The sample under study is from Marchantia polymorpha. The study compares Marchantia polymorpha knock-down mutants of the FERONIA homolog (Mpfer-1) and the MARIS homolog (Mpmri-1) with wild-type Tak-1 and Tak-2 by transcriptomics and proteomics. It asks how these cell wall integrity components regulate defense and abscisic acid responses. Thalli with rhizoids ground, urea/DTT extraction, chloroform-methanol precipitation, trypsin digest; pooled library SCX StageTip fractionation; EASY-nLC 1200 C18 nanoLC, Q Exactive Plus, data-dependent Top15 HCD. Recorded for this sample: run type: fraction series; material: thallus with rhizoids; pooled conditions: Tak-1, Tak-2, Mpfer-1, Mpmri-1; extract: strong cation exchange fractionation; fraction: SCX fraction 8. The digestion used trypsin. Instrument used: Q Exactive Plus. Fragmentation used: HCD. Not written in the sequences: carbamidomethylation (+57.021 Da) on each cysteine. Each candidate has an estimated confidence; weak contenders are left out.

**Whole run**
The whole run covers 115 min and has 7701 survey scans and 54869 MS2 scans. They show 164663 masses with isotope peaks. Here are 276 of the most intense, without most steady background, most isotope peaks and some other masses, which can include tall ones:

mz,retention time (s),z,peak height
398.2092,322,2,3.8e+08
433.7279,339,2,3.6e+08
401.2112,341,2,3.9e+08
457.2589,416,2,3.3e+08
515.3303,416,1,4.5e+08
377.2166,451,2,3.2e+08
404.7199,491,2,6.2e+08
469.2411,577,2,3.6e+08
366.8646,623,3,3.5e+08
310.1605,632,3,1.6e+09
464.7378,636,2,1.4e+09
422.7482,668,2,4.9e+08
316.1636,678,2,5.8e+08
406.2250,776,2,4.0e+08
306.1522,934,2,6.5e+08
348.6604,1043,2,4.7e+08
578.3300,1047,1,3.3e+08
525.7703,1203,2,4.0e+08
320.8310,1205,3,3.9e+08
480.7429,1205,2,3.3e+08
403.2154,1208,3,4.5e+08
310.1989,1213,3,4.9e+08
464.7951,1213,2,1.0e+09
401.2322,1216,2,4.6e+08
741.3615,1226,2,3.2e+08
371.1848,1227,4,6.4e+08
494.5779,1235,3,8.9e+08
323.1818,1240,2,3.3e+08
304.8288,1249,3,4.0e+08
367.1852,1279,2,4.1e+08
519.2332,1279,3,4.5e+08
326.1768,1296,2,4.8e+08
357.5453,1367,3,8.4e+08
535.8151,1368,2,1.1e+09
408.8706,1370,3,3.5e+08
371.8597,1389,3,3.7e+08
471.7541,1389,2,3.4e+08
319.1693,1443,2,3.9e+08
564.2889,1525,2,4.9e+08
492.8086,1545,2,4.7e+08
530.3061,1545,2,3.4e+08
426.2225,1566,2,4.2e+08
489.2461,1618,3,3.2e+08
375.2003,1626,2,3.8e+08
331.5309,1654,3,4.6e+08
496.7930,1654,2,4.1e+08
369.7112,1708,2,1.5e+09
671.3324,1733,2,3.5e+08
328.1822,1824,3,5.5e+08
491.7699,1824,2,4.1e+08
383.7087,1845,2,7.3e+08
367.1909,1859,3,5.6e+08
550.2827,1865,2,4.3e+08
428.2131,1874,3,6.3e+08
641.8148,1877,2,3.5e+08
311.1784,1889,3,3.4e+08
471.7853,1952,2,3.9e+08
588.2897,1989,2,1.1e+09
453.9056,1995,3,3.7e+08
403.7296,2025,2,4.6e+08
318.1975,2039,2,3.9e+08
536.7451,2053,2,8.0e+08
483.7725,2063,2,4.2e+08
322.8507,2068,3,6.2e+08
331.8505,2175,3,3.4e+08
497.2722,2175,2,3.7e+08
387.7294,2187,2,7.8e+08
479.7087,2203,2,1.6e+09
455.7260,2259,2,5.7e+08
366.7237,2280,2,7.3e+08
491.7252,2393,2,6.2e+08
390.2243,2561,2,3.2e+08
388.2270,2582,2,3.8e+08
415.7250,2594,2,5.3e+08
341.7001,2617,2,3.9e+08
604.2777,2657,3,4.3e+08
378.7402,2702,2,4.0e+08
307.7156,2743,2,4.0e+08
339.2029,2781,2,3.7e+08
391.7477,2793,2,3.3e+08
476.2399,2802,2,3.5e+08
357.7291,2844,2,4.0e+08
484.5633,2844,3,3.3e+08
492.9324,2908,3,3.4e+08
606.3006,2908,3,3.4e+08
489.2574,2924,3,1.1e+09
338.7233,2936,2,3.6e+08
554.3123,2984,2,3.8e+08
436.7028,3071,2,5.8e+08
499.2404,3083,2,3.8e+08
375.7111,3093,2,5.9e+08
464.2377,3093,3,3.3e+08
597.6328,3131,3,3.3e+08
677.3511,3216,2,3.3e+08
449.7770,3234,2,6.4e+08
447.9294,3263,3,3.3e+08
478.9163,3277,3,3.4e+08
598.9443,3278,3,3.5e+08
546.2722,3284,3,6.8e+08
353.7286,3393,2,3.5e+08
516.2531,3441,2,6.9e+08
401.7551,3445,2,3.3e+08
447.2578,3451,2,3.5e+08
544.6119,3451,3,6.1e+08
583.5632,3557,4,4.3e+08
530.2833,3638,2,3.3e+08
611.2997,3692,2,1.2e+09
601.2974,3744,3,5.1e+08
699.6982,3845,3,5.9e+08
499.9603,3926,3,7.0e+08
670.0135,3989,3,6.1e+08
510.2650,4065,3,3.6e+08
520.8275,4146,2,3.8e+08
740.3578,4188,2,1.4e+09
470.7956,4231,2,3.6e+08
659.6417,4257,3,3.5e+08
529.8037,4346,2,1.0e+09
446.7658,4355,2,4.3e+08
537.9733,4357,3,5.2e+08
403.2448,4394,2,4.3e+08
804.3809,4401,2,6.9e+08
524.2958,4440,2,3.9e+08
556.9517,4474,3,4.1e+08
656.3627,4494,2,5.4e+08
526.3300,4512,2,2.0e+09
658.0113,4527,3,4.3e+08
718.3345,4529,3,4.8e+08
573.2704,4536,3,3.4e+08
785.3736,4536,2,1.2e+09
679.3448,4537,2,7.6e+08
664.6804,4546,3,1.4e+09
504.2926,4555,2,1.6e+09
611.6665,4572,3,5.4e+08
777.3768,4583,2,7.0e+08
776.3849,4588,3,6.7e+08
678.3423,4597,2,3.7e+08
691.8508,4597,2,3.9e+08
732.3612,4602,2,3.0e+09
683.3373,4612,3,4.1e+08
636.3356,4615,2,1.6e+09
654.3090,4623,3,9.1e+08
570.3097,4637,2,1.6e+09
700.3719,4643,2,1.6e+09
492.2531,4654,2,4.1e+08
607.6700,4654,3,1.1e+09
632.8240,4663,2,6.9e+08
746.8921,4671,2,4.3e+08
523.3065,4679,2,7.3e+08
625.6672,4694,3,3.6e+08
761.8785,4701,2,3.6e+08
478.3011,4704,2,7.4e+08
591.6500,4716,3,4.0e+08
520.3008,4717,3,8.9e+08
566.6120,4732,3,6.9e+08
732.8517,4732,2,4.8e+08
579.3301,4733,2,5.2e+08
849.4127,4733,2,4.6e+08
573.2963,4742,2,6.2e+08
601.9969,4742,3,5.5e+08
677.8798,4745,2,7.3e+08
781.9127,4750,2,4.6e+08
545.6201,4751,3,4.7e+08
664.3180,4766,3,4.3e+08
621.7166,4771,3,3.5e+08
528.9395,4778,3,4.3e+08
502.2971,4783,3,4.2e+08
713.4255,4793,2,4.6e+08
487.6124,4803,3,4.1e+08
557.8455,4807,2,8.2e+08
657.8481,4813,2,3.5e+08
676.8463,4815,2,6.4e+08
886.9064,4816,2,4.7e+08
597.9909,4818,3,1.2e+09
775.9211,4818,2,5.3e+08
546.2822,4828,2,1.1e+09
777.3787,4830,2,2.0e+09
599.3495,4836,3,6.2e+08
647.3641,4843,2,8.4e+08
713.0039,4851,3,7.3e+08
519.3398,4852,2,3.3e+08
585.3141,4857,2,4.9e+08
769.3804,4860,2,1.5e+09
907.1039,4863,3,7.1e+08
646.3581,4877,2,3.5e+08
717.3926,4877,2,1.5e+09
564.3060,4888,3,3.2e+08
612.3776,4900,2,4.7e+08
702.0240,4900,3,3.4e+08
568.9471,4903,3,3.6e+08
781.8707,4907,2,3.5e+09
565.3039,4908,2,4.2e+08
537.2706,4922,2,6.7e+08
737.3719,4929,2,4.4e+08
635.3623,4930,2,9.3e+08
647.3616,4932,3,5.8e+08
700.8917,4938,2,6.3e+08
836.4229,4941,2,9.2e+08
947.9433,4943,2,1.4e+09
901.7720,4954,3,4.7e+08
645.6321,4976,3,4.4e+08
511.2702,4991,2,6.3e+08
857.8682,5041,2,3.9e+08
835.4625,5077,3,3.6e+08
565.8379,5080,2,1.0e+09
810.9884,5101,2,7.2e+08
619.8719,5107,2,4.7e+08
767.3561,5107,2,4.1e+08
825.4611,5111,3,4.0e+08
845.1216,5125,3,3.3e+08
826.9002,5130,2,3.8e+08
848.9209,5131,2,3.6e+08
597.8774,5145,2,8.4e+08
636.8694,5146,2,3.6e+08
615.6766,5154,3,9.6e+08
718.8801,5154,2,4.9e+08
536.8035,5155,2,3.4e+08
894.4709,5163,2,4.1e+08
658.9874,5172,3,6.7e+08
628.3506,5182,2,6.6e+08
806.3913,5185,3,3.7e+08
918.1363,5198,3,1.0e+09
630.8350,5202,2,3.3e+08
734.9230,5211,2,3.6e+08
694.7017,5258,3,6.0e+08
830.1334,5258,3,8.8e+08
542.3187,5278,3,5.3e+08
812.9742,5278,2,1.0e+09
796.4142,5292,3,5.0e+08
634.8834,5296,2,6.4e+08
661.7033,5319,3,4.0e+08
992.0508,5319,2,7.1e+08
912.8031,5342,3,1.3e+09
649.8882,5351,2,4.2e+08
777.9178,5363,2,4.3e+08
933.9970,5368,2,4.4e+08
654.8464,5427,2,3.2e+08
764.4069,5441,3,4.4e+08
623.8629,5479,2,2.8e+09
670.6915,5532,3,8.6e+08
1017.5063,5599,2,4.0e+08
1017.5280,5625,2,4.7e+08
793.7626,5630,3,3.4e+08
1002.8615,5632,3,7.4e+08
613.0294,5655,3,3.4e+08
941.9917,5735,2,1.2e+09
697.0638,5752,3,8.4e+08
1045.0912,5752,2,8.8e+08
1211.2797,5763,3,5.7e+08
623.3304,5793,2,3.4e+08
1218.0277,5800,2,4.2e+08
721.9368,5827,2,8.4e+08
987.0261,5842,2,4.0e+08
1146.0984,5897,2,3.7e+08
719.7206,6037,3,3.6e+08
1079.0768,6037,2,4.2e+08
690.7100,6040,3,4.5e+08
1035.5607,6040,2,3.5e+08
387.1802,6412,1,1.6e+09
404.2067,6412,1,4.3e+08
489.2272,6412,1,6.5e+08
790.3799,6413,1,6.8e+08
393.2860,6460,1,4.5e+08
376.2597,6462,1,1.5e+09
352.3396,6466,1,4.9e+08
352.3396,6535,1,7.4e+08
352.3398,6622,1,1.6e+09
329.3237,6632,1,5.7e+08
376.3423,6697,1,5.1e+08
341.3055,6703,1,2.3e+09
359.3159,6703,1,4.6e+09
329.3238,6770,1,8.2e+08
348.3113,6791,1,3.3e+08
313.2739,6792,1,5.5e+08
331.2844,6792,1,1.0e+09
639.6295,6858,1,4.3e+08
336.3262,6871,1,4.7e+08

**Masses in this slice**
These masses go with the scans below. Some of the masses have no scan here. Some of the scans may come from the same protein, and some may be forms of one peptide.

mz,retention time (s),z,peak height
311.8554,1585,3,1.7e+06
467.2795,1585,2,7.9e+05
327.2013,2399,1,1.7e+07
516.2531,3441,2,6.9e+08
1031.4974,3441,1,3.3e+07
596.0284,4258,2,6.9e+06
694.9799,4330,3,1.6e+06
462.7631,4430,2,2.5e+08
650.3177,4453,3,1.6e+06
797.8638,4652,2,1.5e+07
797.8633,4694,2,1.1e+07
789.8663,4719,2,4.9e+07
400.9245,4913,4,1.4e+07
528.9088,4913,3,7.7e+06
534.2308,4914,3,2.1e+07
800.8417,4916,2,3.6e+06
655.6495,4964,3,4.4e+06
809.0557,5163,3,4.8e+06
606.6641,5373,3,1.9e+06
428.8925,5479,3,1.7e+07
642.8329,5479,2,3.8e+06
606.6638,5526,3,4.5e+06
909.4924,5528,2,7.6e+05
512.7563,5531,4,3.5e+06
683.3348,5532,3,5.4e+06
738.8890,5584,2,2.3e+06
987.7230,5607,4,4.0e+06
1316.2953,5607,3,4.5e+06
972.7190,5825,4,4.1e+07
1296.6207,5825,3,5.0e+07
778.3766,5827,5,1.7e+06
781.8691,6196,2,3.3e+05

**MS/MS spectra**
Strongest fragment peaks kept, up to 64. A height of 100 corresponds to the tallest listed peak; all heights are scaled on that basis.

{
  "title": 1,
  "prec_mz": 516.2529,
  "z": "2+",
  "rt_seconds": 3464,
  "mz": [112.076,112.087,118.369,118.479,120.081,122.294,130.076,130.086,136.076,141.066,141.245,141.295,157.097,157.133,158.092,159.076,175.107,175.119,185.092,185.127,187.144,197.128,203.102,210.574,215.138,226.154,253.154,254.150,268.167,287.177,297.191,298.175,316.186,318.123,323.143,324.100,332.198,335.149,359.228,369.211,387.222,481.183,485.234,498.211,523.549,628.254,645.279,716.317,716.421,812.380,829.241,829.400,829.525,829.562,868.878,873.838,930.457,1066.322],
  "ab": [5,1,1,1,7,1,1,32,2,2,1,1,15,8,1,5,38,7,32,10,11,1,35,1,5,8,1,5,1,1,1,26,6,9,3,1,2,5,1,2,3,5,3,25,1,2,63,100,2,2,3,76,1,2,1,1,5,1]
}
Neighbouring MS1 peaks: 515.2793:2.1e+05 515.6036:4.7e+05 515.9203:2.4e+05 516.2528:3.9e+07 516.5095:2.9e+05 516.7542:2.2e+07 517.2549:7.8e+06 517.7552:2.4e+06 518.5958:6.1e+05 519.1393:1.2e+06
Best hit: TTLAFYCR, probability 0.99
Assignments: 716.317 -> y5 | 829.400 -> y6 | 645.279 -> y4 | 175.107 -> a2 | 203.102 -> b2 | 185.092 -> b2-18 | 298.175 -> b3-18 | 498.211 -> y3 | 187.144 -> internal TL-28 | 185.127 -> internal LA | 318.123 -> y2-17 | 157.133 -> internal LA-28 | 120.081 -> immonium F | 175.119 -> y1 | 316.186 -> b3 | 335.149 -> y2 | 481.183 -> y3-17 | 215.138 -> internal TL | 387.222 -> b4 | 323.143 -> y4(2+) | 628.254 -> y4-17 | 136.076 -> immonium Y | 812.380 -> y6-17 | 332.198 -> internal LAF | 369.211 -> b4-18 | 324.100 -> internal YC | 197.128 -> internal TL-18 | 112.087 -> immonium R-17 | 158.092 -> y1-17 | 359.228 -> a4

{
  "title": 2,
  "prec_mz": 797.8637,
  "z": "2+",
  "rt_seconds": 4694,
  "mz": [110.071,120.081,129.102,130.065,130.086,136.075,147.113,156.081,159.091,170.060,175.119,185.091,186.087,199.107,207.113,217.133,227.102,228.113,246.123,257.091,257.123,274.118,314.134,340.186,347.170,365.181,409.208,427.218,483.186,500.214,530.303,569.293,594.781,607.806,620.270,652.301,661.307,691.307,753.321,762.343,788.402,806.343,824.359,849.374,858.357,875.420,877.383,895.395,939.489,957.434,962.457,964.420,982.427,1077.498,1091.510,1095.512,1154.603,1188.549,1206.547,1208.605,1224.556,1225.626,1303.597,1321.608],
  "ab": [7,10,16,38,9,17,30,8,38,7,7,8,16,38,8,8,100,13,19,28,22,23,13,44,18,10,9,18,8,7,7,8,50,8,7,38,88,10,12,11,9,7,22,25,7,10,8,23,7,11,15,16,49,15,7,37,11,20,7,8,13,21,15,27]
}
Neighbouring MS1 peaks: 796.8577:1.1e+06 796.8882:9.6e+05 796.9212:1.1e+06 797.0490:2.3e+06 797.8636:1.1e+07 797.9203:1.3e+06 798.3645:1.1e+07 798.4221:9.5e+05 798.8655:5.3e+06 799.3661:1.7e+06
Best hit: WSPELSAACEVW[Dioxidation]K, probability 0.90
Assignments: 227.102 -> internal PE | 661.307 -> y11(2+) | 982.427 -> y8 | 340.186 -> internal PEL | 652.301 -> y11-18(2+) | 199.107 -> internal PE-28 | 159.091 -> immonium W | 1095.512 -> y9 | 147.113 -> y1 | 1321.608 -> y11 | 274.118 -> b2 | 895.395 -> y7 | 824.359 -> y6 | 246.123 -> a2 | 347.170 -> y2-18 | 427.218 -> internal SPEL | 129.102 -> y1-18 | 964.420 -> y8-18 | 1077.498 -> y9-18 | 1303.597 -> y11-18 | 314.134 -> internal SPE | 1224.556 -> y10 | 753.321 -> y5 | 365.181 -> y2 | 130.086 -> y1-17 | 877.383 -> y7-18 | 569.293 -> internal PELSAA | 185.091 -> internal SP | 1206.547 -> y10-18 | 806.343 -> y6-18 | 500.214 -> b4

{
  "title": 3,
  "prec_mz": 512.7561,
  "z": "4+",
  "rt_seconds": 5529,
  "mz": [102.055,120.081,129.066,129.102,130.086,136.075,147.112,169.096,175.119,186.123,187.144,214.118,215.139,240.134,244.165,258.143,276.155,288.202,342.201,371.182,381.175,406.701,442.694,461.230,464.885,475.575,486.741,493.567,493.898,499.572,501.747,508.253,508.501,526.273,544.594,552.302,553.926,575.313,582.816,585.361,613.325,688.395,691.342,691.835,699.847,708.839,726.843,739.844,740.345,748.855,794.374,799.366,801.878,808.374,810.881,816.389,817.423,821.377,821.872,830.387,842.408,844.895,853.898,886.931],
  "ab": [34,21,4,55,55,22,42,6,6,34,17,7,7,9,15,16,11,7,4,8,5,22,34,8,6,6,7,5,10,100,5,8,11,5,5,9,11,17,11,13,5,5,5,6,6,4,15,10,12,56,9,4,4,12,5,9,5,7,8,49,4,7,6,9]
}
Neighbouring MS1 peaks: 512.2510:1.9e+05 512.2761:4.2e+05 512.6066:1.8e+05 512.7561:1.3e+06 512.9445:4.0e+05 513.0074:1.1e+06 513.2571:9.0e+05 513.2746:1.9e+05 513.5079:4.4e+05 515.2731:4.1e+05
Best hit: NVTLGFVDLLRDDYIEK and a calcium ion in place of two protons (+37.947 Da), position not fixed by the fragments, probability 0.90
Assignments: 748.855 -> b13(2+) | 129.102 -> y1-18 | 130.086 -> y1-17 | 830.387 -> b14(2+) | 147.112 -> y1 | 186.123 -> a2 | 102.055 -> immonium E | 136.075 -> immonium Y | 120.081 -> immonium F | 187.144 -> internal TL-28 | 258.143 -> y2-18 | 740.345 -> b13-17(2+) | 508.501 -> precursor-17(4+) | 276.155 -> y2 | 582.816 -> y9(2+) | 739.844 -> b13-18(2+) | 886.931 -> b15(2+) | 552.302 -> y4 | 821.872 -> b14-17(2+) | 508.253 -> precursor-18(4+) | 821.377 -> b14-18(2+) | 214.118 -> b2 | 215.139 -> internal TL | 526.273 -> y8(2+) | 810.881 -> y13(2+) | 691.342 -> b12(2+) | 708.839 -> y11(2+) | 801.878 -> y13-18(2+)

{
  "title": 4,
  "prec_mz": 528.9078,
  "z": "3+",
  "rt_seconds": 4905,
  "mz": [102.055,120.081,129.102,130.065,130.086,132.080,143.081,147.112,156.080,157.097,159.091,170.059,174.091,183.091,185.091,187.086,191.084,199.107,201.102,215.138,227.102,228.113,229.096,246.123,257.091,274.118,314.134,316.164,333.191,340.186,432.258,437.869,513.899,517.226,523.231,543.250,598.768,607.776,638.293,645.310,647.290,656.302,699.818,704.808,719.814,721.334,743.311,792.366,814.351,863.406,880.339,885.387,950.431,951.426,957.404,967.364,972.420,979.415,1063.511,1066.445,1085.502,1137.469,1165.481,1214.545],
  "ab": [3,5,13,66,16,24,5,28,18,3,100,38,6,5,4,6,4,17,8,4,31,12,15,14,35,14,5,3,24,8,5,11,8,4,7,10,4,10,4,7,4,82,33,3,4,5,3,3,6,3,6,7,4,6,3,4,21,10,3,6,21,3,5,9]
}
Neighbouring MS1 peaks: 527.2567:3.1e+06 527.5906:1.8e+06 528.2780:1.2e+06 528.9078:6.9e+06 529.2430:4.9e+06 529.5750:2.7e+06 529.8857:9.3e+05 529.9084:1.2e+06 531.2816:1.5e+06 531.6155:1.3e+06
Relative to scan 2, this peptide measures about 10.01 Da lighter. Recurring here: scan 2's b2 and y1. Shifted by that mass: scan 2's y5 to 743.311, y6 to 814.351, y7 to 885.387, y8 to 972.420, y9 to 1085.502.
Best hit: WSPELSAACEVWK, carrying a sodium ion in place of a proton (+21.982 Da) at an undetermined site, probability 0.90
Assignments: 159.091 -> immonium W | 656.302 -> y11(2+) | 699.818 -> y12(2+) | 227.102 -> internal PE | 147.112 -> y1 | 333.191 -> y2 | 972.420 -> y8 | 1085.502 -> y9 | 199.107 -> internal PE-28 | 130.086 -> y1-17 | 246.123 -> a2 | 274.118 -> b2 | 129.102 -> y1-18 | 437.869 -> y11(3+) | 543.250 -> y9(2+) | 607.776 -> y10(2+) | 1214.545 -> y10 | 340.186 -> internal PEL | 523.231 -> precursor-17(3+) | 885.387 -> y7 | 814.351 -> y6 | 143.081 -> internal AA | 432.258 -> y3 | 314.134 -> internal SPE | 185.091 -> internal SP | 647.290 -> y11-18(2+) | 598.768 -> y10-18(2+) | 102.055 -> immonium E | 316.164 -> y2-17 | 157.097 -> internal SP-28 | 743.311 -> y5

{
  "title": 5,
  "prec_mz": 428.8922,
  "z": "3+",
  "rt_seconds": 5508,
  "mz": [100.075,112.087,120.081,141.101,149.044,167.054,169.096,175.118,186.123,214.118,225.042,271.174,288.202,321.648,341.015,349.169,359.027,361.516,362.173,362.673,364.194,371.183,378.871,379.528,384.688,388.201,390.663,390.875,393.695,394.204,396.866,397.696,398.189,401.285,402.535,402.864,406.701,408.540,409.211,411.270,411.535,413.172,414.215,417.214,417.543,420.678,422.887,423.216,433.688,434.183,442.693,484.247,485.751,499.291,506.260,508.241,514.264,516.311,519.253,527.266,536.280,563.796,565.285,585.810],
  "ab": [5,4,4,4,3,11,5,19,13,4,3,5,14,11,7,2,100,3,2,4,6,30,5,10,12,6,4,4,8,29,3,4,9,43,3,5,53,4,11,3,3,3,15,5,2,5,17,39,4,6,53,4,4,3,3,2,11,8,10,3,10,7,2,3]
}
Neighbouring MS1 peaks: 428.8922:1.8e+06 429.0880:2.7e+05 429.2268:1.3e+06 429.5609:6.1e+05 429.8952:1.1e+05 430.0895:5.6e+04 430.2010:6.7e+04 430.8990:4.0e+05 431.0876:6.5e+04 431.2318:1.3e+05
Best hit: NVTLGFVDLLR, carrying a calcium ion in place of two protons (+37.947 Da) at an undetermined site, probability 0.90
Assignments: 401.285 -> y3 | 423.216 -> precursor-17(3+) | 175.118 -> y1 | 422.887 -> precursor-18(3+) | 288.202 -> y2 | 186.123 -> a2 | 536.280 -> y9(2+) | 271.174 -> y2-17 | 390.875 -> y10(3+) | 485.751 -> y8(2+) | 214.118 -> b2 | 112.087 -> immonium R-17 | 120.081 -> immonium F | 527.266 -> y9-18(2+) | 585.810 -> y10(2+)

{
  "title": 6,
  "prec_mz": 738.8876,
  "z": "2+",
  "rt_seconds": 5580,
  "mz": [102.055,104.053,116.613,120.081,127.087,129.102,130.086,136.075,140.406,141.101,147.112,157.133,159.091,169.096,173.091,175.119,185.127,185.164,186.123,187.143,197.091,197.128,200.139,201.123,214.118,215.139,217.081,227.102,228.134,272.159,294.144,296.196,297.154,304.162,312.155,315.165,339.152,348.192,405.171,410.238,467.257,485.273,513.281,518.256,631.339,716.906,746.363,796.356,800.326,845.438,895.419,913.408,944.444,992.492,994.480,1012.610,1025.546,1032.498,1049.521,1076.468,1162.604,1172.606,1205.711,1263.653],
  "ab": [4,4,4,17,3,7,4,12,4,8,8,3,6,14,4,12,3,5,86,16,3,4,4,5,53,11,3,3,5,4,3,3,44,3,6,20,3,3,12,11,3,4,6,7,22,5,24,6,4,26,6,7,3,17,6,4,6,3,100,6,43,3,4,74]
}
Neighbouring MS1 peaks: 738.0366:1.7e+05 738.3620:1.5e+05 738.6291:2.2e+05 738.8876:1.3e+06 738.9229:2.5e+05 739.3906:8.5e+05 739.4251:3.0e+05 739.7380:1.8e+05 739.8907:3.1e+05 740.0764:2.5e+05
Best hit: NVTLGFVDLLRDD, probability 0.99
Assignments: 1049.521 -> y9 | 186.123 -> a2 | 1263.653 -> y11 | 214.118 -> b2 | 297.154 -> b3-18 | 1162.604 -> y10 | 845.438 -> y7 | 746.363 -> y6 | 631.339 -> y5 | 315.165 -> b3 | 120.081 -> immonium F | 992.492 -> y8 | 187.143 -> internal TL-28 | 405.171 -> y3 | 215.139 -> internal TL | 410.238 -> b4-18 | 518.256 -> y4 | 201.123 -> internal VT | 272.159 -> internal TLG | 197.128 -> internal TL-18 | 485.273 -> b5 | 304.162 -> internal GFV | 1032.498 -> y9-17 | 467.257 -> b5-18 | 197.091 -> b2-17

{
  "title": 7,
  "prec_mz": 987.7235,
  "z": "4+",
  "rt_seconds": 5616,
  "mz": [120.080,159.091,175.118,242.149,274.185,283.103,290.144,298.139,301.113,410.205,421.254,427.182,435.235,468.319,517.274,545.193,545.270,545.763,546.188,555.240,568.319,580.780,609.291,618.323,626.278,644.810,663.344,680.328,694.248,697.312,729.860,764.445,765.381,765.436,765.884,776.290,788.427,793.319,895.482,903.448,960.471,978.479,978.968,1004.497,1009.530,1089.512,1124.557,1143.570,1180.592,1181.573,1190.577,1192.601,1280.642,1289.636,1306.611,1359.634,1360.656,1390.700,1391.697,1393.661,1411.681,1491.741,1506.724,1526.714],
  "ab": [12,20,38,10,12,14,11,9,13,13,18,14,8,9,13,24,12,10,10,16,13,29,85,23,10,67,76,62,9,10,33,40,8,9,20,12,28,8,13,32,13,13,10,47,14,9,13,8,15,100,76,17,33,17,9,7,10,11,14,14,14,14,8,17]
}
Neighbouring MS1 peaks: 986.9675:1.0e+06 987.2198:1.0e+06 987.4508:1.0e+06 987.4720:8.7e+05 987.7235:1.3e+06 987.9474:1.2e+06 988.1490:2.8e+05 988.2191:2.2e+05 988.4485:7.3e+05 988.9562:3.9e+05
Best hit: MTPQP[Oxidation]GVPAEEAGNAVAAESSTGTWTTVWTDGLTNLDR selected as M+1, probability 0.45 or M[Oxidation]TPQPGVPAEEAGNAVAAESSTGTWTTVWTDGLTNLDR selected as M+1, probability 0.20 or MTPQPGVPAEEAGNAVAAESSTGTW[Oxidation]TTVWTDGLTNLDR selected as M+1, probability 0.15 or anything else, probability 0.20
The site of the modification is ambiguous.
Assignments (best match): 1190.577 -> y10 | 1004.497 -> y9 | 175.118 -> y1 | 903.448 -> y8 | 788.427 -> y7 | 618.323 -> y5 | 159.091 -> immonium W | 1289.636 -> y11 | 1526.714 -> y29(2+) | 555.240 -> internal PAEEAG | 427.182 -> internal PAEE | 1491.741 -> y13 | 1391.697 -> y12 13C | 960.471 -> y17-17(2+) | 517.274 -> y4 | 1390.700 -> y12 | 290.144 -> y2 | 242.149 -> internal AVA | 298.139 -> internal PAE

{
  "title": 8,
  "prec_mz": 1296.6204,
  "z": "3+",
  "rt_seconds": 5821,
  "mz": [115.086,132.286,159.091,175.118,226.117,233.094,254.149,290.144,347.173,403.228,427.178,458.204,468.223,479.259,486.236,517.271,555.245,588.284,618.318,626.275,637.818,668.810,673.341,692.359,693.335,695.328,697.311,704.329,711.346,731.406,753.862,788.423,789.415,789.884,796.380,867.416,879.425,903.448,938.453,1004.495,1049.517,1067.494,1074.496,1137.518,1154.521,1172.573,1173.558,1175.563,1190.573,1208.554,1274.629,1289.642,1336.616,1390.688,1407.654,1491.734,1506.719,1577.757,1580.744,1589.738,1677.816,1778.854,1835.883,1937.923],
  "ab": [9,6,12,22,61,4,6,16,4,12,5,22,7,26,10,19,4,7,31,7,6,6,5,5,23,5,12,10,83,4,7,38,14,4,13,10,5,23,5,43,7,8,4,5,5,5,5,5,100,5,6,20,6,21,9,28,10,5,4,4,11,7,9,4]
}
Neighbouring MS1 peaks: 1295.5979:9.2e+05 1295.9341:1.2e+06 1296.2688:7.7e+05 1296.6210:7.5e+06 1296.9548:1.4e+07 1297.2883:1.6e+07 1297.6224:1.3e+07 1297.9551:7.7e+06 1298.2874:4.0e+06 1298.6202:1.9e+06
Best hit: MTPQPGVPAEEAGAAVAAESSTGTWTTVWTDGLTNLDR, probability 0.99
Assignments: 1190.573 -> y10 | 711.346 -> b7 | 226.117 -> internal PQ | 1004.495 -> y9 | 788.423 -> y7 | 618.318 -> y5 | 1491.734 -> y13 | 479.259 -> internal PQPGV | 903.448 -> y8 | 693.335 -> b7-18 | 175.118 -> y1 | 458.204 -> b4 | 1390.688 -> y12 | 1289.642 -> y11 | 517.271 -> y4 | 290.144 -> y2 | 403.228 -> y3 | 159.091 -> immonium W | 1677.816 -> y14 | 1506.719 -> b16 | 1407.654 -> b15 | 1835.883 -> y16 | 1778.854 -> y15 | 1336.616 -> b14 | 254.149 -> internal PGV | 1208.554 -> b12 | 1577.757 -> b17 | 1172.573 -> y10-18 | 427.178 -> internal PAEE | 1137.518 -> b11 | 233.094 -> b2 | 731.406 -> y6 | 1580.744 -> y31-17(2+)

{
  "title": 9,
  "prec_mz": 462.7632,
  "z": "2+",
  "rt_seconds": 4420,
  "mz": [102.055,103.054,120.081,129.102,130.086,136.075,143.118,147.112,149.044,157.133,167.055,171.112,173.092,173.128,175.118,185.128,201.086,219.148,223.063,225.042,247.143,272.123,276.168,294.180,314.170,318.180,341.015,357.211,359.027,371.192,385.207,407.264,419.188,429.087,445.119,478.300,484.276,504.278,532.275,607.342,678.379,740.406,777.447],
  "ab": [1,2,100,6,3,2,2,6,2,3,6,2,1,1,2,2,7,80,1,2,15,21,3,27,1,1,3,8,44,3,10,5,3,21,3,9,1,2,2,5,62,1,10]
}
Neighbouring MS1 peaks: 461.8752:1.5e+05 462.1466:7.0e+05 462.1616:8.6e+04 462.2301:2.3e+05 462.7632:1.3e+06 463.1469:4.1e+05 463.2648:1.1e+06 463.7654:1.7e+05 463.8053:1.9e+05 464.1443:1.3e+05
Best hit: FVAEAIFK, probability 0.50 or FVAEALFK, probability 0.50
Mass alone cannot separate the I and L versions.
Assignments (best match): 120.081 -> immonium F | 219.148 -> a2 | 678.379 -> y6 | 294.180 -> y2 | 272.123 -> internal AEA | 247.143 -> b2 | 777.447 -> y7 | 385.207 -> internal AEAI | 478.300 -> y4 | 201.086 -> internal AE | 147.112 -> y1 | 129.102 -> y1-18 | 607.342 -> y5 | 407.264 -> y3 | 276.168 -> y2-18 | 157.133 -> internal AI-28 | 130.086 -> y1-17 | 371.192 -> internal VAEA | 171.112 -> internal VA | 185.128 -> internal AI | 143.118 -> internal VA-28 | 314.170 -> internal EAI | 173.092 -> internal AE-28 | 318.180 -> b3 | 102.055 -> immonium E

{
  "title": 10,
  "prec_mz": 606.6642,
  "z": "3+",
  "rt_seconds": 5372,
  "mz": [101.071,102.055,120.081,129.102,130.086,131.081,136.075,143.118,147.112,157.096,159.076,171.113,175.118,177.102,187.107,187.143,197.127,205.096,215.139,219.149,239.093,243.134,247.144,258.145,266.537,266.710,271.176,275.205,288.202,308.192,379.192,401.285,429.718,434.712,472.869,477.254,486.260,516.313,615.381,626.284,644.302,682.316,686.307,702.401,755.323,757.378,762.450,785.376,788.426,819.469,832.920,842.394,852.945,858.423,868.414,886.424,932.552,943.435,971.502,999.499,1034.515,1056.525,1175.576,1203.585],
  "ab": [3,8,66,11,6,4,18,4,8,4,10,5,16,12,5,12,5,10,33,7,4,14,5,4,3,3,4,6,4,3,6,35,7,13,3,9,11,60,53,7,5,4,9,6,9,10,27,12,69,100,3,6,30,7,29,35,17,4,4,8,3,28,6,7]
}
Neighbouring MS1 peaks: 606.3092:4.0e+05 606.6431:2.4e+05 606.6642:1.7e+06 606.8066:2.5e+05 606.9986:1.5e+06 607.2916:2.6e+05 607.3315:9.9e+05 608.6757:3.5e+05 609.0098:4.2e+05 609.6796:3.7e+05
Relative to scan 5, this peptide measures about 533.32 Da heavier. Recurring here: scan 5's y1, y2 and y3.
Best hit: LEGDRN[Deamidated]VTLGFVDLLR, probability 0.99
Assignments: 819.469 -> y7 | 788.426 -> y14(2+) | 120.081 -> immonium F | 516.313 -> y4 | 615.381 -> y5 | 886.424 -> b8 | 401.285 -> y3 | 215.139 -> a2 | 852.945 -> y15(2+) | 868.414 -> b8-18 | 1056.525 -> b10 | 762.450 -> y6 | 932.552 -> y8 | 175.118 -> y1 | 243.134 -> b2 | 434.712 -> b8-18(2+) | 177.102 -> internal GF-28 | 785.376 -> b7 | 757.378 -> b14-17(2+) | 205.096 -> internal GF | 686.307 -> b6 | 999.499 -> b9 | 102.055 -> immonium E | 1203.585 -> b11 | 219.149 -> internal FV-28 | 858.423 -> a8 | 702.401 -> y12(2+) | 247.144 -> internal FV | 171.113 -> internal LG | 143.118 -> internal LG-28 | 288.202 -> y2 | 271.176 -> y2-17 | 308.192 -> y5(2+)

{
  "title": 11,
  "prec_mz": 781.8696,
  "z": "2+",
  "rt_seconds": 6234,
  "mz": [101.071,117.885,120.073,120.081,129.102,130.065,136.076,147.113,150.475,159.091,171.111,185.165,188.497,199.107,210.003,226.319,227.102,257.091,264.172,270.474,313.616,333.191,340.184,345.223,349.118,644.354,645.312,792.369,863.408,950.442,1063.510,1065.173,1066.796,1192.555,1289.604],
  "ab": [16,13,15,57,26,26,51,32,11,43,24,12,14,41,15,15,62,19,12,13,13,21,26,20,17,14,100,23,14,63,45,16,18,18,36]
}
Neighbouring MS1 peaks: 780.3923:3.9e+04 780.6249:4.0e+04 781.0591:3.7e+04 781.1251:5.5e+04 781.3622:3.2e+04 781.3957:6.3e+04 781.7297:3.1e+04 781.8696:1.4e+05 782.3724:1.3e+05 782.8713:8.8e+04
Relative to scan 4, the neutral mass is about 21.98 Da lighter. Shared peaks include scan 4's y1 and y2. Moved by the same mass: that scan's y6 to 792.369, y7 to 863.408, y8 to 950.442, y9 to 1063.510, y10 to 1192.555.
Best hit: WSPELSAACEVWK, probability 0.99
Assignments: 645.312 -> y11(2+) | 950.442 -> y8 | 227.102 -> internal PE | 1063.510 -> y9 | 159.091 -> immonium W | 199.107 -> internal PE-28 | 1289.604 -> y11 | 147.113 -> y1 | 129.102 -> y1-18 | 340.184 -> internal PEL | 792.369 -> y6 | 333.191 -> y2 | 1192.555 -> y10 | 863.408 -> y7

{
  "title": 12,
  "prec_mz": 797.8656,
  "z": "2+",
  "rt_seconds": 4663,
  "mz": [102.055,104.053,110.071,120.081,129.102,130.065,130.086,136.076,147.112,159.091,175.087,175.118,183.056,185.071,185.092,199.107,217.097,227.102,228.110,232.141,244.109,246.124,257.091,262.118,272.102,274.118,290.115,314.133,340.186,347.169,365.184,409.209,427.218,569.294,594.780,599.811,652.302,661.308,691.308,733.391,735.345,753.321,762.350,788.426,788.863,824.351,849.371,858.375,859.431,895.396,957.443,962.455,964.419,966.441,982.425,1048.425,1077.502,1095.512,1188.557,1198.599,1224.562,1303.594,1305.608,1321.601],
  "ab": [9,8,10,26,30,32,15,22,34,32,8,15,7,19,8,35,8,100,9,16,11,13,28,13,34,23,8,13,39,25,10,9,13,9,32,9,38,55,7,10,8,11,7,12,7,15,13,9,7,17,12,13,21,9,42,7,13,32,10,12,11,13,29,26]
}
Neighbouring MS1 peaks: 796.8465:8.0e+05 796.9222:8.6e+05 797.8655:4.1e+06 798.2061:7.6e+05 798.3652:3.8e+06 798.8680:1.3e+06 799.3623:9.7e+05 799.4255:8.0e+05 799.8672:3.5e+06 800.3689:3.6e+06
Same precursor as scan 2. Recurring here: that scan's y5, y6, y7, y8, y9, y10, y11 and y11(2+).
Best hit: WSPELSAACEVW[Dioxidation]K, probability 0.90
Assignments: 661.308 -> y11(2+) | 982.425 -> y8 | 340.186 -> internal PEL | 652.302 -> y11-18(2+) | 147.112 -> y1 | 159.091 -> immonium W | 1095.512 -> y9 | 129.102 -> y1-18 | 1321.601 -> y11 | 347.169 -> y2-18 | 274.118 -> b2 | 964.419 -> y8-18 | 895.396 -> y7 | 824.351 -> y6 | 130.086 -> y1-17 | 246.124 -> a2 | 314.133 -> internal SPE | 427.218 -> internal SPEL | 1077.502 -> y9-18 | 1303.594 -> y11-18 | 753.321 -> y5 | 1224.562 -> y10 | 365.184 -> y2 | 102.055 -> immonium E | 569.294 -> internal PELSAA | 788.863 -> precursor-18(2+)

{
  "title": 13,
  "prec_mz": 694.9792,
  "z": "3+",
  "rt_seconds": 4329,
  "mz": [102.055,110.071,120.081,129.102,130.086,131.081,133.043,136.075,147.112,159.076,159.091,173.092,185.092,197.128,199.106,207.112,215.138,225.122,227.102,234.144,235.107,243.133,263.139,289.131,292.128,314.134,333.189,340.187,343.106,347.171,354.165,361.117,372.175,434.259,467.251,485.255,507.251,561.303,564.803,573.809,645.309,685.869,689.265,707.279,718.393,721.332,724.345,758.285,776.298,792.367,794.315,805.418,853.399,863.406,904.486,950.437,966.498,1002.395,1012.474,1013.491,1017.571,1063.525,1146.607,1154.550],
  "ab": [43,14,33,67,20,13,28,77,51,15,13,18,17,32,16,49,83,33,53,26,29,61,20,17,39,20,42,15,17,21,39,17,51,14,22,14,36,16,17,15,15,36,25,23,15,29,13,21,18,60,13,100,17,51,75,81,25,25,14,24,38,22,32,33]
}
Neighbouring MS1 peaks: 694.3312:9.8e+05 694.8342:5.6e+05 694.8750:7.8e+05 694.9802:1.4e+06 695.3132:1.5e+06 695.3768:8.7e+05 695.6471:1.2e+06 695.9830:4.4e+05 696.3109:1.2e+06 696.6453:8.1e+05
Against scan 11, the neutral mass is about 520.19 Da heavier. Recurring here: that scan's y1, y2, y6, y7, y8, y9 and y11(2+).
Best hit: EACKW[Dioxidation]SPELSAACEVWK, probability 0.90
Assignments: 950.437 -> y8 | 129.102 -> y1-18 | 792.367 -> y6 | 863.406 -> y7 | 147.112 -> y1 | 102.055 -> a1 | 333.189 -> y2 | 721.332 -> y5 | 133.043 -> immonium C(cam) | 689.265 -> b5-18 | 1002.395 -> b8-18 | 707.279 -> b5 | 1063.525 -> y9 | 130.086 -> y1-17 | 314.134 -> internal SPE | 173.092 -> a2 | 776.298 -> b6-18 | 361.117 -> b3 | 343.106 -> b3-18 | 853.399 -> y14-17(2+) | 561.303 -> y4 | 340.187 -> internal PEL | 645.309 -> y11(2+) | 794.315 -> b6 | 159.091 -> immonium W

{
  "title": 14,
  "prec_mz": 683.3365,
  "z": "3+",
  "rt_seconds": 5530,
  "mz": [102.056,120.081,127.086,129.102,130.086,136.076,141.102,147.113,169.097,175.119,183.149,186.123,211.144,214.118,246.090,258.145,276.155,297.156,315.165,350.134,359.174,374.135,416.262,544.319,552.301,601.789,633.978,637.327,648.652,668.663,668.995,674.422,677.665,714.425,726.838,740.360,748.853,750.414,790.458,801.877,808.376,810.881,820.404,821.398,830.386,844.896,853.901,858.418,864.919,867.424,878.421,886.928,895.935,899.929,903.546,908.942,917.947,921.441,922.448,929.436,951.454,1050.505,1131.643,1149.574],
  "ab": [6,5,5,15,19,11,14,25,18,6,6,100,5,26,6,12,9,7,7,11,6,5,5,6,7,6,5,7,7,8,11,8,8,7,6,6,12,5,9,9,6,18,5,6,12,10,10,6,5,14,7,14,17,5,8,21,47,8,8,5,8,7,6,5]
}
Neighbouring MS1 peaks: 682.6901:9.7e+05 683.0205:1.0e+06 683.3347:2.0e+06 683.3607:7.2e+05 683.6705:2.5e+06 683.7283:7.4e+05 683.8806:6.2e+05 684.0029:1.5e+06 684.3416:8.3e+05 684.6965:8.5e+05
Best hit: NVTLGFVDLLRDDYIEK with a calcium ion in place of two protons (+37.947 Da); the site is not settled, probability 0.40 or anything else, probability 0.60
Assignments: 186.123 -> a2 | 917.947 -> y15(2+) | 214.118 -> b2 | 147.113 -> y1 | 908.942 -> y15-18(2+) | 130.086 -> y1-17 | 810.881 -> y13(2+) | 129.102 -> y1-18 | 886.928 -> b15(2+) | 867.424 -> y14(2+) | 830.386 -> b14(2+) | 258.145 -> y2-18 | 748.853 -> b13(2+) | 136.076 -> immonium Y | 801.877 -> y13-18(2+) | 276.155 -> y2 | 677.665 -> precursor-17(3+) | 951.454 -> b16(2+) | 297.156 -> b3-18 | 552.301 -> y4 | 878.421 -> b15-17(2+) | 315.165 -> b3 | 858.418 -> y14-18(2+) | 102.056 -> immonium E | 120.081 -> immonium F

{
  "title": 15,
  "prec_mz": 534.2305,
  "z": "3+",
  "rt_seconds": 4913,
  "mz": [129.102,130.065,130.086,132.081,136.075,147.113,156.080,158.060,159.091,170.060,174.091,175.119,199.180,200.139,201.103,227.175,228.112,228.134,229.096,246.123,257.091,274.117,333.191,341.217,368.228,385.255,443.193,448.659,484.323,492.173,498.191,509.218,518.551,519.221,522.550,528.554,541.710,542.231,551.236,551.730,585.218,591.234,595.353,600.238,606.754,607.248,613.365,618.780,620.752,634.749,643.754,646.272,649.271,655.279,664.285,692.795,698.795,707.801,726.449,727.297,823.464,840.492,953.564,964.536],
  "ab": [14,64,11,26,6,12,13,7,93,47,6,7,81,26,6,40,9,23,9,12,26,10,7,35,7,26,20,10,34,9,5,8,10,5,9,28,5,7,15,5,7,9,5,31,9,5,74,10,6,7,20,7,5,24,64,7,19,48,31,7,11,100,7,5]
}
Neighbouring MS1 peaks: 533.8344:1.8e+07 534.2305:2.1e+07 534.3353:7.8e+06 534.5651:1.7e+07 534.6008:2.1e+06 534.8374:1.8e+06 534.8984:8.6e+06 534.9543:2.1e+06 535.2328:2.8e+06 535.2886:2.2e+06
Best hit: WSPELSAACEVWK with a calcium ion in place of two protons (+37.947 Da); the site is not settled, probability 0.40 or anything else, probability 0.60
Assignments: 159.091 -> immonium W | 664.285 -> y11(2+) | 707.801 -> y12(2+) | 528.554 -> precursor-17(3+) | 655.279 -> y11-18(2+) | 443.193 -> y11(3+) | 698.795 -> y12-18(2+) | 551.236 -> y9(2+) | 129.102 -> y1-18 | 147.113 -> y1 | 246.123 -> a2 | 130.086 -> y1-17 | 274.117 -> b2 | 606.754 -> y10-18(2+) | 333.191 -> y2 | 542.231 -> y9-18(2+) | 607.248 -> y10-17(2+)

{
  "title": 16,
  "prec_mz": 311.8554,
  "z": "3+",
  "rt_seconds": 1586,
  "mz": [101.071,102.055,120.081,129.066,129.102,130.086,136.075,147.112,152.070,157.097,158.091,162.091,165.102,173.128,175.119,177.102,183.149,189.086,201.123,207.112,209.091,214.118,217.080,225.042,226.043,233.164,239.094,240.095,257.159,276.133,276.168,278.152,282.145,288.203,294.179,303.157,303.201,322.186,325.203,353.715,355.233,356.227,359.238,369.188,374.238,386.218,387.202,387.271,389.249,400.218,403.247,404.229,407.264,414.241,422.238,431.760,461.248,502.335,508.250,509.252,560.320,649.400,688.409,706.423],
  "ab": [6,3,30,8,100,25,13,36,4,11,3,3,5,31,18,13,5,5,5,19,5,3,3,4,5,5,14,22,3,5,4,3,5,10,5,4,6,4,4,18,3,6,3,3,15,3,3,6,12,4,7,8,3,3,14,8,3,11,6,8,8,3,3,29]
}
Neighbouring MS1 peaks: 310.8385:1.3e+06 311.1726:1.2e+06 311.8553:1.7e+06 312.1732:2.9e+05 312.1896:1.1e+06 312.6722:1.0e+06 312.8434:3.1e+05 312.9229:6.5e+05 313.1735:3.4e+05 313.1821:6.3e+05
Best hit: AGVGFKAGVK, probability 0.99
Assignments: 129.102 -> y1-18 | 147.112 -> y1 | 120.081 -> immonium F | 706.423 -> y7 | 130.086 -> y1-17 | 353.715 -> y7(2+) | 374.238 -> y4 | 502.335 -> y5 | 129.066 -> b2 | 560.320 -> b6 | 404.229 -> internal GFKA | 431.760 -> y9(2+) | 403.247 -> y8(2+) | 356.227 -> y4-18 | 303.201 -> y3 | 101.071 -> a2 | 325.203 -> y6(2+) | 649.400 -> y6 | 214.118 -> internal GVG | 257.159 -> internal KAG

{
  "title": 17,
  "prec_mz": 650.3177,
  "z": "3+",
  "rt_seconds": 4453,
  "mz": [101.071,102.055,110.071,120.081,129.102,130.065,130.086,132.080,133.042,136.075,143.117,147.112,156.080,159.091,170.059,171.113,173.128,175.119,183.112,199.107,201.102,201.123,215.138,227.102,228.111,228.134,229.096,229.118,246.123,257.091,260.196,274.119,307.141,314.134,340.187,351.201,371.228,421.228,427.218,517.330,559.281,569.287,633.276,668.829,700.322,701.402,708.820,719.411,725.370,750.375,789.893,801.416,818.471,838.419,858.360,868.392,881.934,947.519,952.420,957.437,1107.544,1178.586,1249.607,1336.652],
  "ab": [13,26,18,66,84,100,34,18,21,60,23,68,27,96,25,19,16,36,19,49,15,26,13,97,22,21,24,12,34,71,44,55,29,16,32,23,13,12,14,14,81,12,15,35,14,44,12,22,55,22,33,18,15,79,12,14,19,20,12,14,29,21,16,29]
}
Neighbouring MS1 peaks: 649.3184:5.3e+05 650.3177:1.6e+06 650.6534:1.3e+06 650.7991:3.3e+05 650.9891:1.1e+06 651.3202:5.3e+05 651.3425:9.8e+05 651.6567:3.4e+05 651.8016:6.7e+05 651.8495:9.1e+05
Against scan 11, the neutral mass is about 386.21 Da heavier. The peaks in common include scan 11's y1. Moved by the same mass, divided by the ion's charge: that scan's y2 to 719.411 (y5 here), y6 to 1178.586 (y9 here), y7 to 1249.607 (y10 here), y8 to 1336.652 (y11 here), y11(2+) to 838.419 (y14(2+) here).
Best hit: WSPELSAACEVW[Oxidation]KEIK, probability 0.90
Assignments: 159.091 -> immonium W | 129.102 -> y1-18 | 559.281 -> y14(3+) | 838.419 -> y14(2+) | 147.112 -> y1 | 725.370 -> y12(2+) | 274.119 -> b2 | 701.402 -> y5-18 | 260.196 -> y2 | 668.829 -> y11(2+) | 246.123 -> a2 | 130.086 -> y1-17 | 789.893 -> y13(2+) | 340.187 -> internal PEL | 1336.652 -> y11 | 1107.544 -> y8 | 102.055 -> immonium E | 351.201 -> y5-18(2+) | 719.411 -> y5 | 1178.586 -> y9 | 133.042 -> immonium C(cam) | 947.519 -> y7 | 881.934 -> y15(2+) | 314.134 -> internal SPE | 1249.607 -> y10 | 818.471 -> y6 | 427.218 -> internal SPEL | 517.330 -> y4 | 700.322 -> b6 | 371.228 -> y3-18 | 569.287 -> internal PELSAA

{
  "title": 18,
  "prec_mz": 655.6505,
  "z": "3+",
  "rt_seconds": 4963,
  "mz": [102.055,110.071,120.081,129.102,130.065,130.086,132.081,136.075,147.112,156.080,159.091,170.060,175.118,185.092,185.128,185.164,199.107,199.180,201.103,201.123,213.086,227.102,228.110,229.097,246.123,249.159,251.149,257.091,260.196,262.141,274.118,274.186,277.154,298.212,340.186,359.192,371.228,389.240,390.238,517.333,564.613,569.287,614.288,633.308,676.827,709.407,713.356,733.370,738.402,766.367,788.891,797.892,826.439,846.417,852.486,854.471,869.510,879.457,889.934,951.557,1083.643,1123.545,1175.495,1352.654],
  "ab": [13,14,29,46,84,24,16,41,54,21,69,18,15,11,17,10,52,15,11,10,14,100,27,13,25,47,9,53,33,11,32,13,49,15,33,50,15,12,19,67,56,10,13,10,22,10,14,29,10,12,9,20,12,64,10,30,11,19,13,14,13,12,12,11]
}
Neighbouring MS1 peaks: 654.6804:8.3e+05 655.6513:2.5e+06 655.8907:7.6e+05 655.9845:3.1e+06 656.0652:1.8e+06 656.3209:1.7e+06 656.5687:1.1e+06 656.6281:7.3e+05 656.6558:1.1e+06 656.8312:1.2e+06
Against scan 12, this peptide measures about 370.21 Da heavier. The peaks in common include that scan's b2 and y1. Shifted by that mass, divided by the ion's charge: scan 12's y5 to 1123.545 (y8 here), y8 to 1352.654 (y11 here), y11(2+) to 846.417 (y14(2+) here).
Best hit: WSPELSAACEVW[Dioxidation]KEIK, probability 0.85 or anything else, probability 0.15
Assignments: 159.091 -> immonium W | 517.333 -> y4 | 846.417 -> y14(2+) | 564.613 -> y14(3+) | 147.112 -> y1 | 129.102 -> y1-18 | 260.196 -> y2 | 340.186 -> internal PEL | 274.118 -> b2 | 733.370 -> y12(2+) | 246.123 -> a2 | 130.086 -> y1-17 | 676.827 -> y11(2+) | 797.892 -> y13(2+) | 371.228 -> y3-18 | 889.934 -> y15(2+) | 102.055 -> immonium E | 1123.545 -> y8 | 389.240 -> y3 | 1352.654 -> y11 | 633.308 -> y10(2+) | 788.891 -> y13-18(2+)

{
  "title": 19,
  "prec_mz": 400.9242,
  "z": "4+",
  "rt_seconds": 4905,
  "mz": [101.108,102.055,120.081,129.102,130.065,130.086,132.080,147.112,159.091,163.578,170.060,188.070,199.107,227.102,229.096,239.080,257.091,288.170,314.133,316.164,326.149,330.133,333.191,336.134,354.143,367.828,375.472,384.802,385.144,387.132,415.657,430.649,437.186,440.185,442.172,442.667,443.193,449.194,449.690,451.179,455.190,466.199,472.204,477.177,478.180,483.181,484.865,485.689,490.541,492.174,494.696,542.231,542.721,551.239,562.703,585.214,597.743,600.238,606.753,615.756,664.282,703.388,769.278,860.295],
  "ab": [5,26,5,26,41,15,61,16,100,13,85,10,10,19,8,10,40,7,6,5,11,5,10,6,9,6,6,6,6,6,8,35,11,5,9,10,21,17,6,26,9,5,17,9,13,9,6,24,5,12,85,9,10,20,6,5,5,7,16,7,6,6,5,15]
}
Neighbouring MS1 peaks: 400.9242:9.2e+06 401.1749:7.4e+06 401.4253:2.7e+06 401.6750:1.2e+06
Relative to scan 11, the neutral mass is about 37.94 Da heavier. Recurring here: that scan's y1 and y2. Shifted by that mass, divided by the ion's charge: that scan's y11(2+) to 664.282.
Best hit: WSPELSAACEVWK with a calcium ion in place of two protons (+37.947 Da) (unlocalised), probability 0.90
Assignments: 159.091 -> immonium W | 494.696 -> y8(2+) | 102.055 -> immonium E | 451.179 -> y7(2+) | 129.102 -> y1-18 | 485.689 -> y8-18(2+) | 551.239 -> y9(2+) | 606.753 -> y10-18(2+) | 147.112 -> y1 | 130.086 -> y1-17 | 542.721 -> y9-17(2+) | 442.667 -> y7-17(2+) | 333.191 -> y2 | 442.172 -> y7-18(2+) | 542.231 -> y9-18(2+) | 415.657 -> y6(2+) | 615.756 -> y10(2+) | 314.133 -> internal SPE | 664.282 -> y11(2+) | 101.108 -> immonium K | 316.164 -> y2-17

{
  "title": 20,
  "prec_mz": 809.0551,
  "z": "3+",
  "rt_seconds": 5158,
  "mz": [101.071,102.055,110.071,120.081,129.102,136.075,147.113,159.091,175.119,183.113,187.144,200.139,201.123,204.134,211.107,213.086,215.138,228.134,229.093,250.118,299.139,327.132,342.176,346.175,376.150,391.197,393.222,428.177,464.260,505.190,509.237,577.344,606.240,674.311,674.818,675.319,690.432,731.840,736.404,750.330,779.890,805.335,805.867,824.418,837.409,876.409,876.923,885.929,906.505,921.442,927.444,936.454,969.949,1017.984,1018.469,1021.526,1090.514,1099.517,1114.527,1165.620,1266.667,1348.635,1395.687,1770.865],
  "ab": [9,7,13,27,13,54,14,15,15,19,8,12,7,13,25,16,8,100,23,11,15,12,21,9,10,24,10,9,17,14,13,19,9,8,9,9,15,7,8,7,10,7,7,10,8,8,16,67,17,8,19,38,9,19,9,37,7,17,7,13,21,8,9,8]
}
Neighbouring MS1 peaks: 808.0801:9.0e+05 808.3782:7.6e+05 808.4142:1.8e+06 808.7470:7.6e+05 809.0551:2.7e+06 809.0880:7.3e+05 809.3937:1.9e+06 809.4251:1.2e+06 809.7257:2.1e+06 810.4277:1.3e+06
Best hit: no confident match

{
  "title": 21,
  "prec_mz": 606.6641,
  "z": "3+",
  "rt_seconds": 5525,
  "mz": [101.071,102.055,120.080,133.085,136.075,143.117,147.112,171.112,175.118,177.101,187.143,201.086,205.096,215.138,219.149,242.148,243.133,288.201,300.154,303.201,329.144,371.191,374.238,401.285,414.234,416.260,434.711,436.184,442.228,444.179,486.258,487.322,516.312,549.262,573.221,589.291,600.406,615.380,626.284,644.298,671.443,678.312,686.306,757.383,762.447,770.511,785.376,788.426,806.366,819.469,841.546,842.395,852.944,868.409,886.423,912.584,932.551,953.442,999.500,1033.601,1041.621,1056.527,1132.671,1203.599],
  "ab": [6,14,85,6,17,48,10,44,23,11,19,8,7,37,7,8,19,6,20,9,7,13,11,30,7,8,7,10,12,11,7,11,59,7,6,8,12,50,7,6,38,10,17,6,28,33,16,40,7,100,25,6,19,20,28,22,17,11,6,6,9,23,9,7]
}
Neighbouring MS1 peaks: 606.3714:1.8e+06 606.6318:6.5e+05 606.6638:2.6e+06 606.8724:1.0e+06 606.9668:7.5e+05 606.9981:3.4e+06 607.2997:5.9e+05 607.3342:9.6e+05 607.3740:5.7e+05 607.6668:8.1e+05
The same precursor as scan 10, but 3 min later. Recurring here: that scan's y3, y4, y5, y6, y7, y8, y14(2+) and y15(2+).
Best hit: LEGDRN[Deamidated]VTLGFVDLLR, probability 0.95
Assignments: 819.469 -> y7 | 120.080 -> immonium F | 516.312 -> y4 | 615.380 -> y5 | 143.117 -> internal LG-28 | 171.112 -> internal LG | 788.426 -> y14(2+) | 215.138 -> a2 | 401.285 -> y3 | 886.423 -> b8 | 762.447 -> y6 | 1056.527 -> b10 | 175.118 -> y1 | 868.409 -> b8-18 | 300.154 -> b3 | 243.133 -> b2 | 852.944 -> y15(2+) | 686.306 -> b6 | 932.551 -> y8 | 785.376 -> b7 | 102.055 -> immonium E | 177.101 -> internal GF-28 | 444.179 -> internal GDRN[Deamidated] | 1132.671 -> y10 | 205.096 -> internal GF | 434.711 -> b8-18(2+) | 1203.599 -> b11 | 288.201 -> y2 | 999.500 -> b9 | 1033.601 -> y9 | 757.383 -> b14-17(2+)

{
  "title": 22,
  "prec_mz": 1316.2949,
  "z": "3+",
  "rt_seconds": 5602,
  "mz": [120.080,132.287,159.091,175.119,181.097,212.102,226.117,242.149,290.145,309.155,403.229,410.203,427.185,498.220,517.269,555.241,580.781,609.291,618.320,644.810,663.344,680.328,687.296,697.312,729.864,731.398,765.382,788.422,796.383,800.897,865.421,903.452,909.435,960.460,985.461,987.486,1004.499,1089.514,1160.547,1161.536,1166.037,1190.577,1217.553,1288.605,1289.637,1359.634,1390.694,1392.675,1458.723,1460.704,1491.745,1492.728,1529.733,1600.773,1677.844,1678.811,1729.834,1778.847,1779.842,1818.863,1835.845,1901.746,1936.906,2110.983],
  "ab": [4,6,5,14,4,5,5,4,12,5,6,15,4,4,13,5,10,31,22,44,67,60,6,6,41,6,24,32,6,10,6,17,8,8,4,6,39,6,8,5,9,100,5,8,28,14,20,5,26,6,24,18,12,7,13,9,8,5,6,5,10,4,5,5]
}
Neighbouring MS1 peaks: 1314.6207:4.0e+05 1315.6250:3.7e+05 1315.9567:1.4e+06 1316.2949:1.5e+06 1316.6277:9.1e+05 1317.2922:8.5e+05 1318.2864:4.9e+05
Best hit: M[Oxidation]TPQPGVPAEEAGNAVAAESSTGTWTTVWTDGLTNLDR, probability 0.85 or anything else, probability 0.15
Assignments: 1190.577 -> y10 | 663.344 -> b7-64 | 1004.499 -> y9 | 788.422 -> y7 | 1289.637 -> y11 | 1491.745 -> y13 | 618.320 -> y5 | 1390.694 -> y12 | 903.452 -> y8 | 410.203 -> b4-64 | 175.119 -> y1 | 517.269 -> y4 | 1677.844 -> y14 | 290.145 -> y2 | 909.435 -> y16-18(2+) | 960.460 -> y17-17(2+) | 731.398 -> y6 | 403.229 -> y3 | 1779.842 -> y15 13C | 987.486 -> y9-17 | 1089.514 -> b11-64 | 159.091 -> immonium W | 226.117 -> internal PQ | 555.241 -> internal PAEEAG | 2110.983 -> y19 | 1778.847 -> y15 | 1818.863 -> b19-18 | 1936.906 -> y17 | 242.149 -> internal AVA | 498.220 -> internal PAEEA

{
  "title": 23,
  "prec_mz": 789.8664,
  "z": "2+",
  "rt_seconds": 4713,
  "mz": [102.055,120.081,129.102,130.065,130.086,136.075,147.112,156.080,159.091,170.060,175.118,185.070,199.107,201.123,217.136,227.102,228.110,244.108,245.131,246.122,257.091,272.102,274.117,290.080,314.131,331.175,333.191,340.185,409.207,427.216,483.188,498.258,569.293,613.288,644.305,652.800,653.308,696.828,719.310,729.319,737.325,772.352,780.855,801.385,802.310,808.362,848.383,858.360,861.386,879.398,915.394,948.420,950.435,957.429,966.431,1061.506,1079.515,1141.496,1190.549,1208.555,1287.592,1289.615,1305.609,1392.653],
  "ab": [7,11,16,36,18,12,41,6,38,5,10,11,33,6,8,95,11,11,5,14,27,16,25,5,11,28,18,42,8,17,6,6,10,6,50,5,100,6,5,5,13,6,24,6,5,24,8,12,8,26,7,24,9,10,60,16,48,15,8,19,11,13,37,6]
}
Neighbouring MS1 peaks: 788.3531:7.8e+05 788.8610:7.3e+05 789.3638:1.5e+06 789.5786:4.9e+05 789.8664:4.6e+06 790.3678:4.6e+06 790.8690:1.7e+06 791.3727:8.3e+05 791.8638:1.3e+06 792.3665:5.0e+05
Relative to scan 11, this peptide measures about 15.99 Da heavier. Recurring here: scan 11's y1. Moved by the same mass: that scan's y6 to 808.362, y7 to 879.398, y8 to 966.431, y9 to 1079.515, y10 to 1208.555.
Best hit: WSPELSAACEVW[Oxidation]K, probability 0.55 or anything else, probability 0.45
Assignments: 653.308 -> y11(2+) | 227.102 -> internal PE | 966.431 -> y8 | 644.305 -> y11-18(2+) | 1079.515 -> y9 | 340.185 -> internal PEL | 147.112 -> y1 | 159.091 -> immonium W | 1305.609 -> y11 | 199.107 -> internal PE-28 | 331.175 -> y2-18 | 879.398 -> y7 | 274.117 -> b2 | 780.855 -> precursor-18(2+) | 808.362 -> y6 | 948.420 -> y8-18 | 1208.555 -> y10 | 130.086 -> y1-17 | 427.216 -> internal SPEL | 129.102 -> y1-18 | 1061.506 -> y9-18 | 246.122 -> a2 | 737.325 -> y5 | 1287.592 -> y11-18 | 314.131 -> internal SPE | 569.293 -> internal PELSAA | 861.386 -> y7-18 | 1190.549 -> y10-18 | 102.055 -> immonium E | 1392.653 -> y12 | 201.123 -> internal LS | 696.828 -> y12(2+) | 719.310 -> y5-18 | 290.080 -> internal CE

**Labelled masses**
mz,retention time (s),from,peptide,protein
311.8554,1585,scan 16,AGVGFKAGVK,rbcL
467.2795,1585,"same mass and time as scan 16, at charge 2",AGVGFKAGVK,rbcL
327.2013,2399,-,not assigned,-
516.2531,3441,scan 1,TTLAFYCR,a variant or close relative of rbcL
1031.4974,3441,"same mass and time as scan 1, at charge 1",TTLAFYCR,a variant or close relative of rbcL
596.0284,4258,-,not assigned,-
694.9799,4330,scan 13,EACKW[Dioxidation]SPELSAACEVWK,a variant or close relative of rbcL
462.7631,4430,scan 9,FVAEAIFK (I or L uncertain),a variant or close relative of rbcL
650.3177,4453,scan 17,WSPELSAACEVW[Oxidation]KEIK,a variant or close relative of rbcL
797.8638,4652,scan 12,WSPELSAACEVW[Dioxidation]K,a variant or close relative of rbcL
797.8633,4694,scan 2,WSPELSAACEVW[Dioxidation]K,a variant or close relative of rbcL
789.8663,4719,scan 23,WSPELSAACEVW[Oxidation]K (uncertain),"a variant or close relative of rbcL, if the peptide is right"
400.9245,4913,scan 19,"WSPELSAACEVWK and a calcium ion in place of two protons (+37.947 Da), position not fixed by the fragments",a variant or close relative of rbcL
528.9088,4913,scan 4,"WSPELSAACEVWK, carrying a sodium ion in place of a proton (+21.982 Da) at an undetermined site",a variant or close relative of rbcL
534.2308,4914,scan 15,"WSPELSAACEVWK plus a calcium ion in place of two protons (+37.947 Da), site not determined (only a guess)","a variant or close relative of rbcL, if the peptide is right"
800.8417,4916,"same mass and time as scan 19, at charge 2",WSPELSAACEVWK + a calcium ion in place of two protons (+37.947 Da) (site open),a variant or close relative of rbcL
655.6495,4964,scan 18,WSPELSAACEVW[Dioxidation]KEIK,a variant or close relative of rbcL
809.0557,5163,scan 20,not assigned,-
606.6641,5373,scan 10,LEGDRN[Deamidated]VTLGFVDLLR,a variant or close relative of rbcL
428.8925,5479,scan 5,NVTLGFVDLLR with a calcium ion in place of two protons (+37.947 Da); the site is not settled,a variant or close relative of rbcL
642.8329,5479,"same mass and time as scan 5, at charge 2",NVTLGFVDLLR with a calcium ion in place of two protons (+37.947 Da) (unlocalised),a variant or close relative of rbcL
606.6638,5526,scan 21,LEGDRN[Deamidated]VTLGFVDLLR,a variant or close relative of rbcL
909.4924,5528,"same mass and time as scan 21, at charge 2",LEGDRN[Deamidated]VTLGFVDLLR,a variant or close relative of rbcL
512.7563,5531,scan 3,NVTLGFVDLLRDDYIEK with a calcium ion in place of two protons (+37.947 Da) (unlocalised),a variant or close relative of rbcL
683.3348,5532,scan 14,NVTLGFVDLLRDDYIEK with a calcium ion in place of two protons (+37.947 Da); the site is not settled (only a guess),"a variant or close relative of rbcL, if the peptide is right"
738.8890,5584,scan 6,NVTLGFVDLLRDD,a variant or close relative of rbcL
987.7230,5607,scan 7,MTPQP[Oxidation]GVPAEEAGNAVAAESSTGTWTTVWTDGLTNLDR selected as M+1 (only a guess),"rbcL, if the peptide is right"
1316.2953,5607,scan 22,M[Oxidation]TPQPGVPAEEAGNAVAAESSTGTWTTVWTDGLTNLDR,rbcL
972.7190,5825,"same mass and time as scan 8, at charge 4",MTPQPGVPAEEAGAAVAAESSTGTWTTVWTDGLTNLDR,a variant or close relative of rbcL
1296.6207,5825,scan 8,MTPQPGVPAEEAGAAVAAESSTGTWTTVWTDGLTNLDR,a variant or close relative of rbcL
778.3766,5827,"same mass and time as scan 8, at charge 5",MTPQPGVPAEEAGAAVAAESSTGTWTTVWTDGLTNLDR,a variant or close relative of rbcL
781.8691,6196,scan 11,WSPELSAACEVWK,a variant or close relative of rbcL

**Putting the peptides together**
- Scans 1, 2, 3, 4, 5, 6, 8, 9, 10, 11, 12, 13, 16, 17, 18, 19, 21 and 22: 12 peptides of Ribulose bisphosphate carboxylase large chain (rbcL, P06292) or of its close relatives. Scans 7, 14, 15 and 23 may belong here too.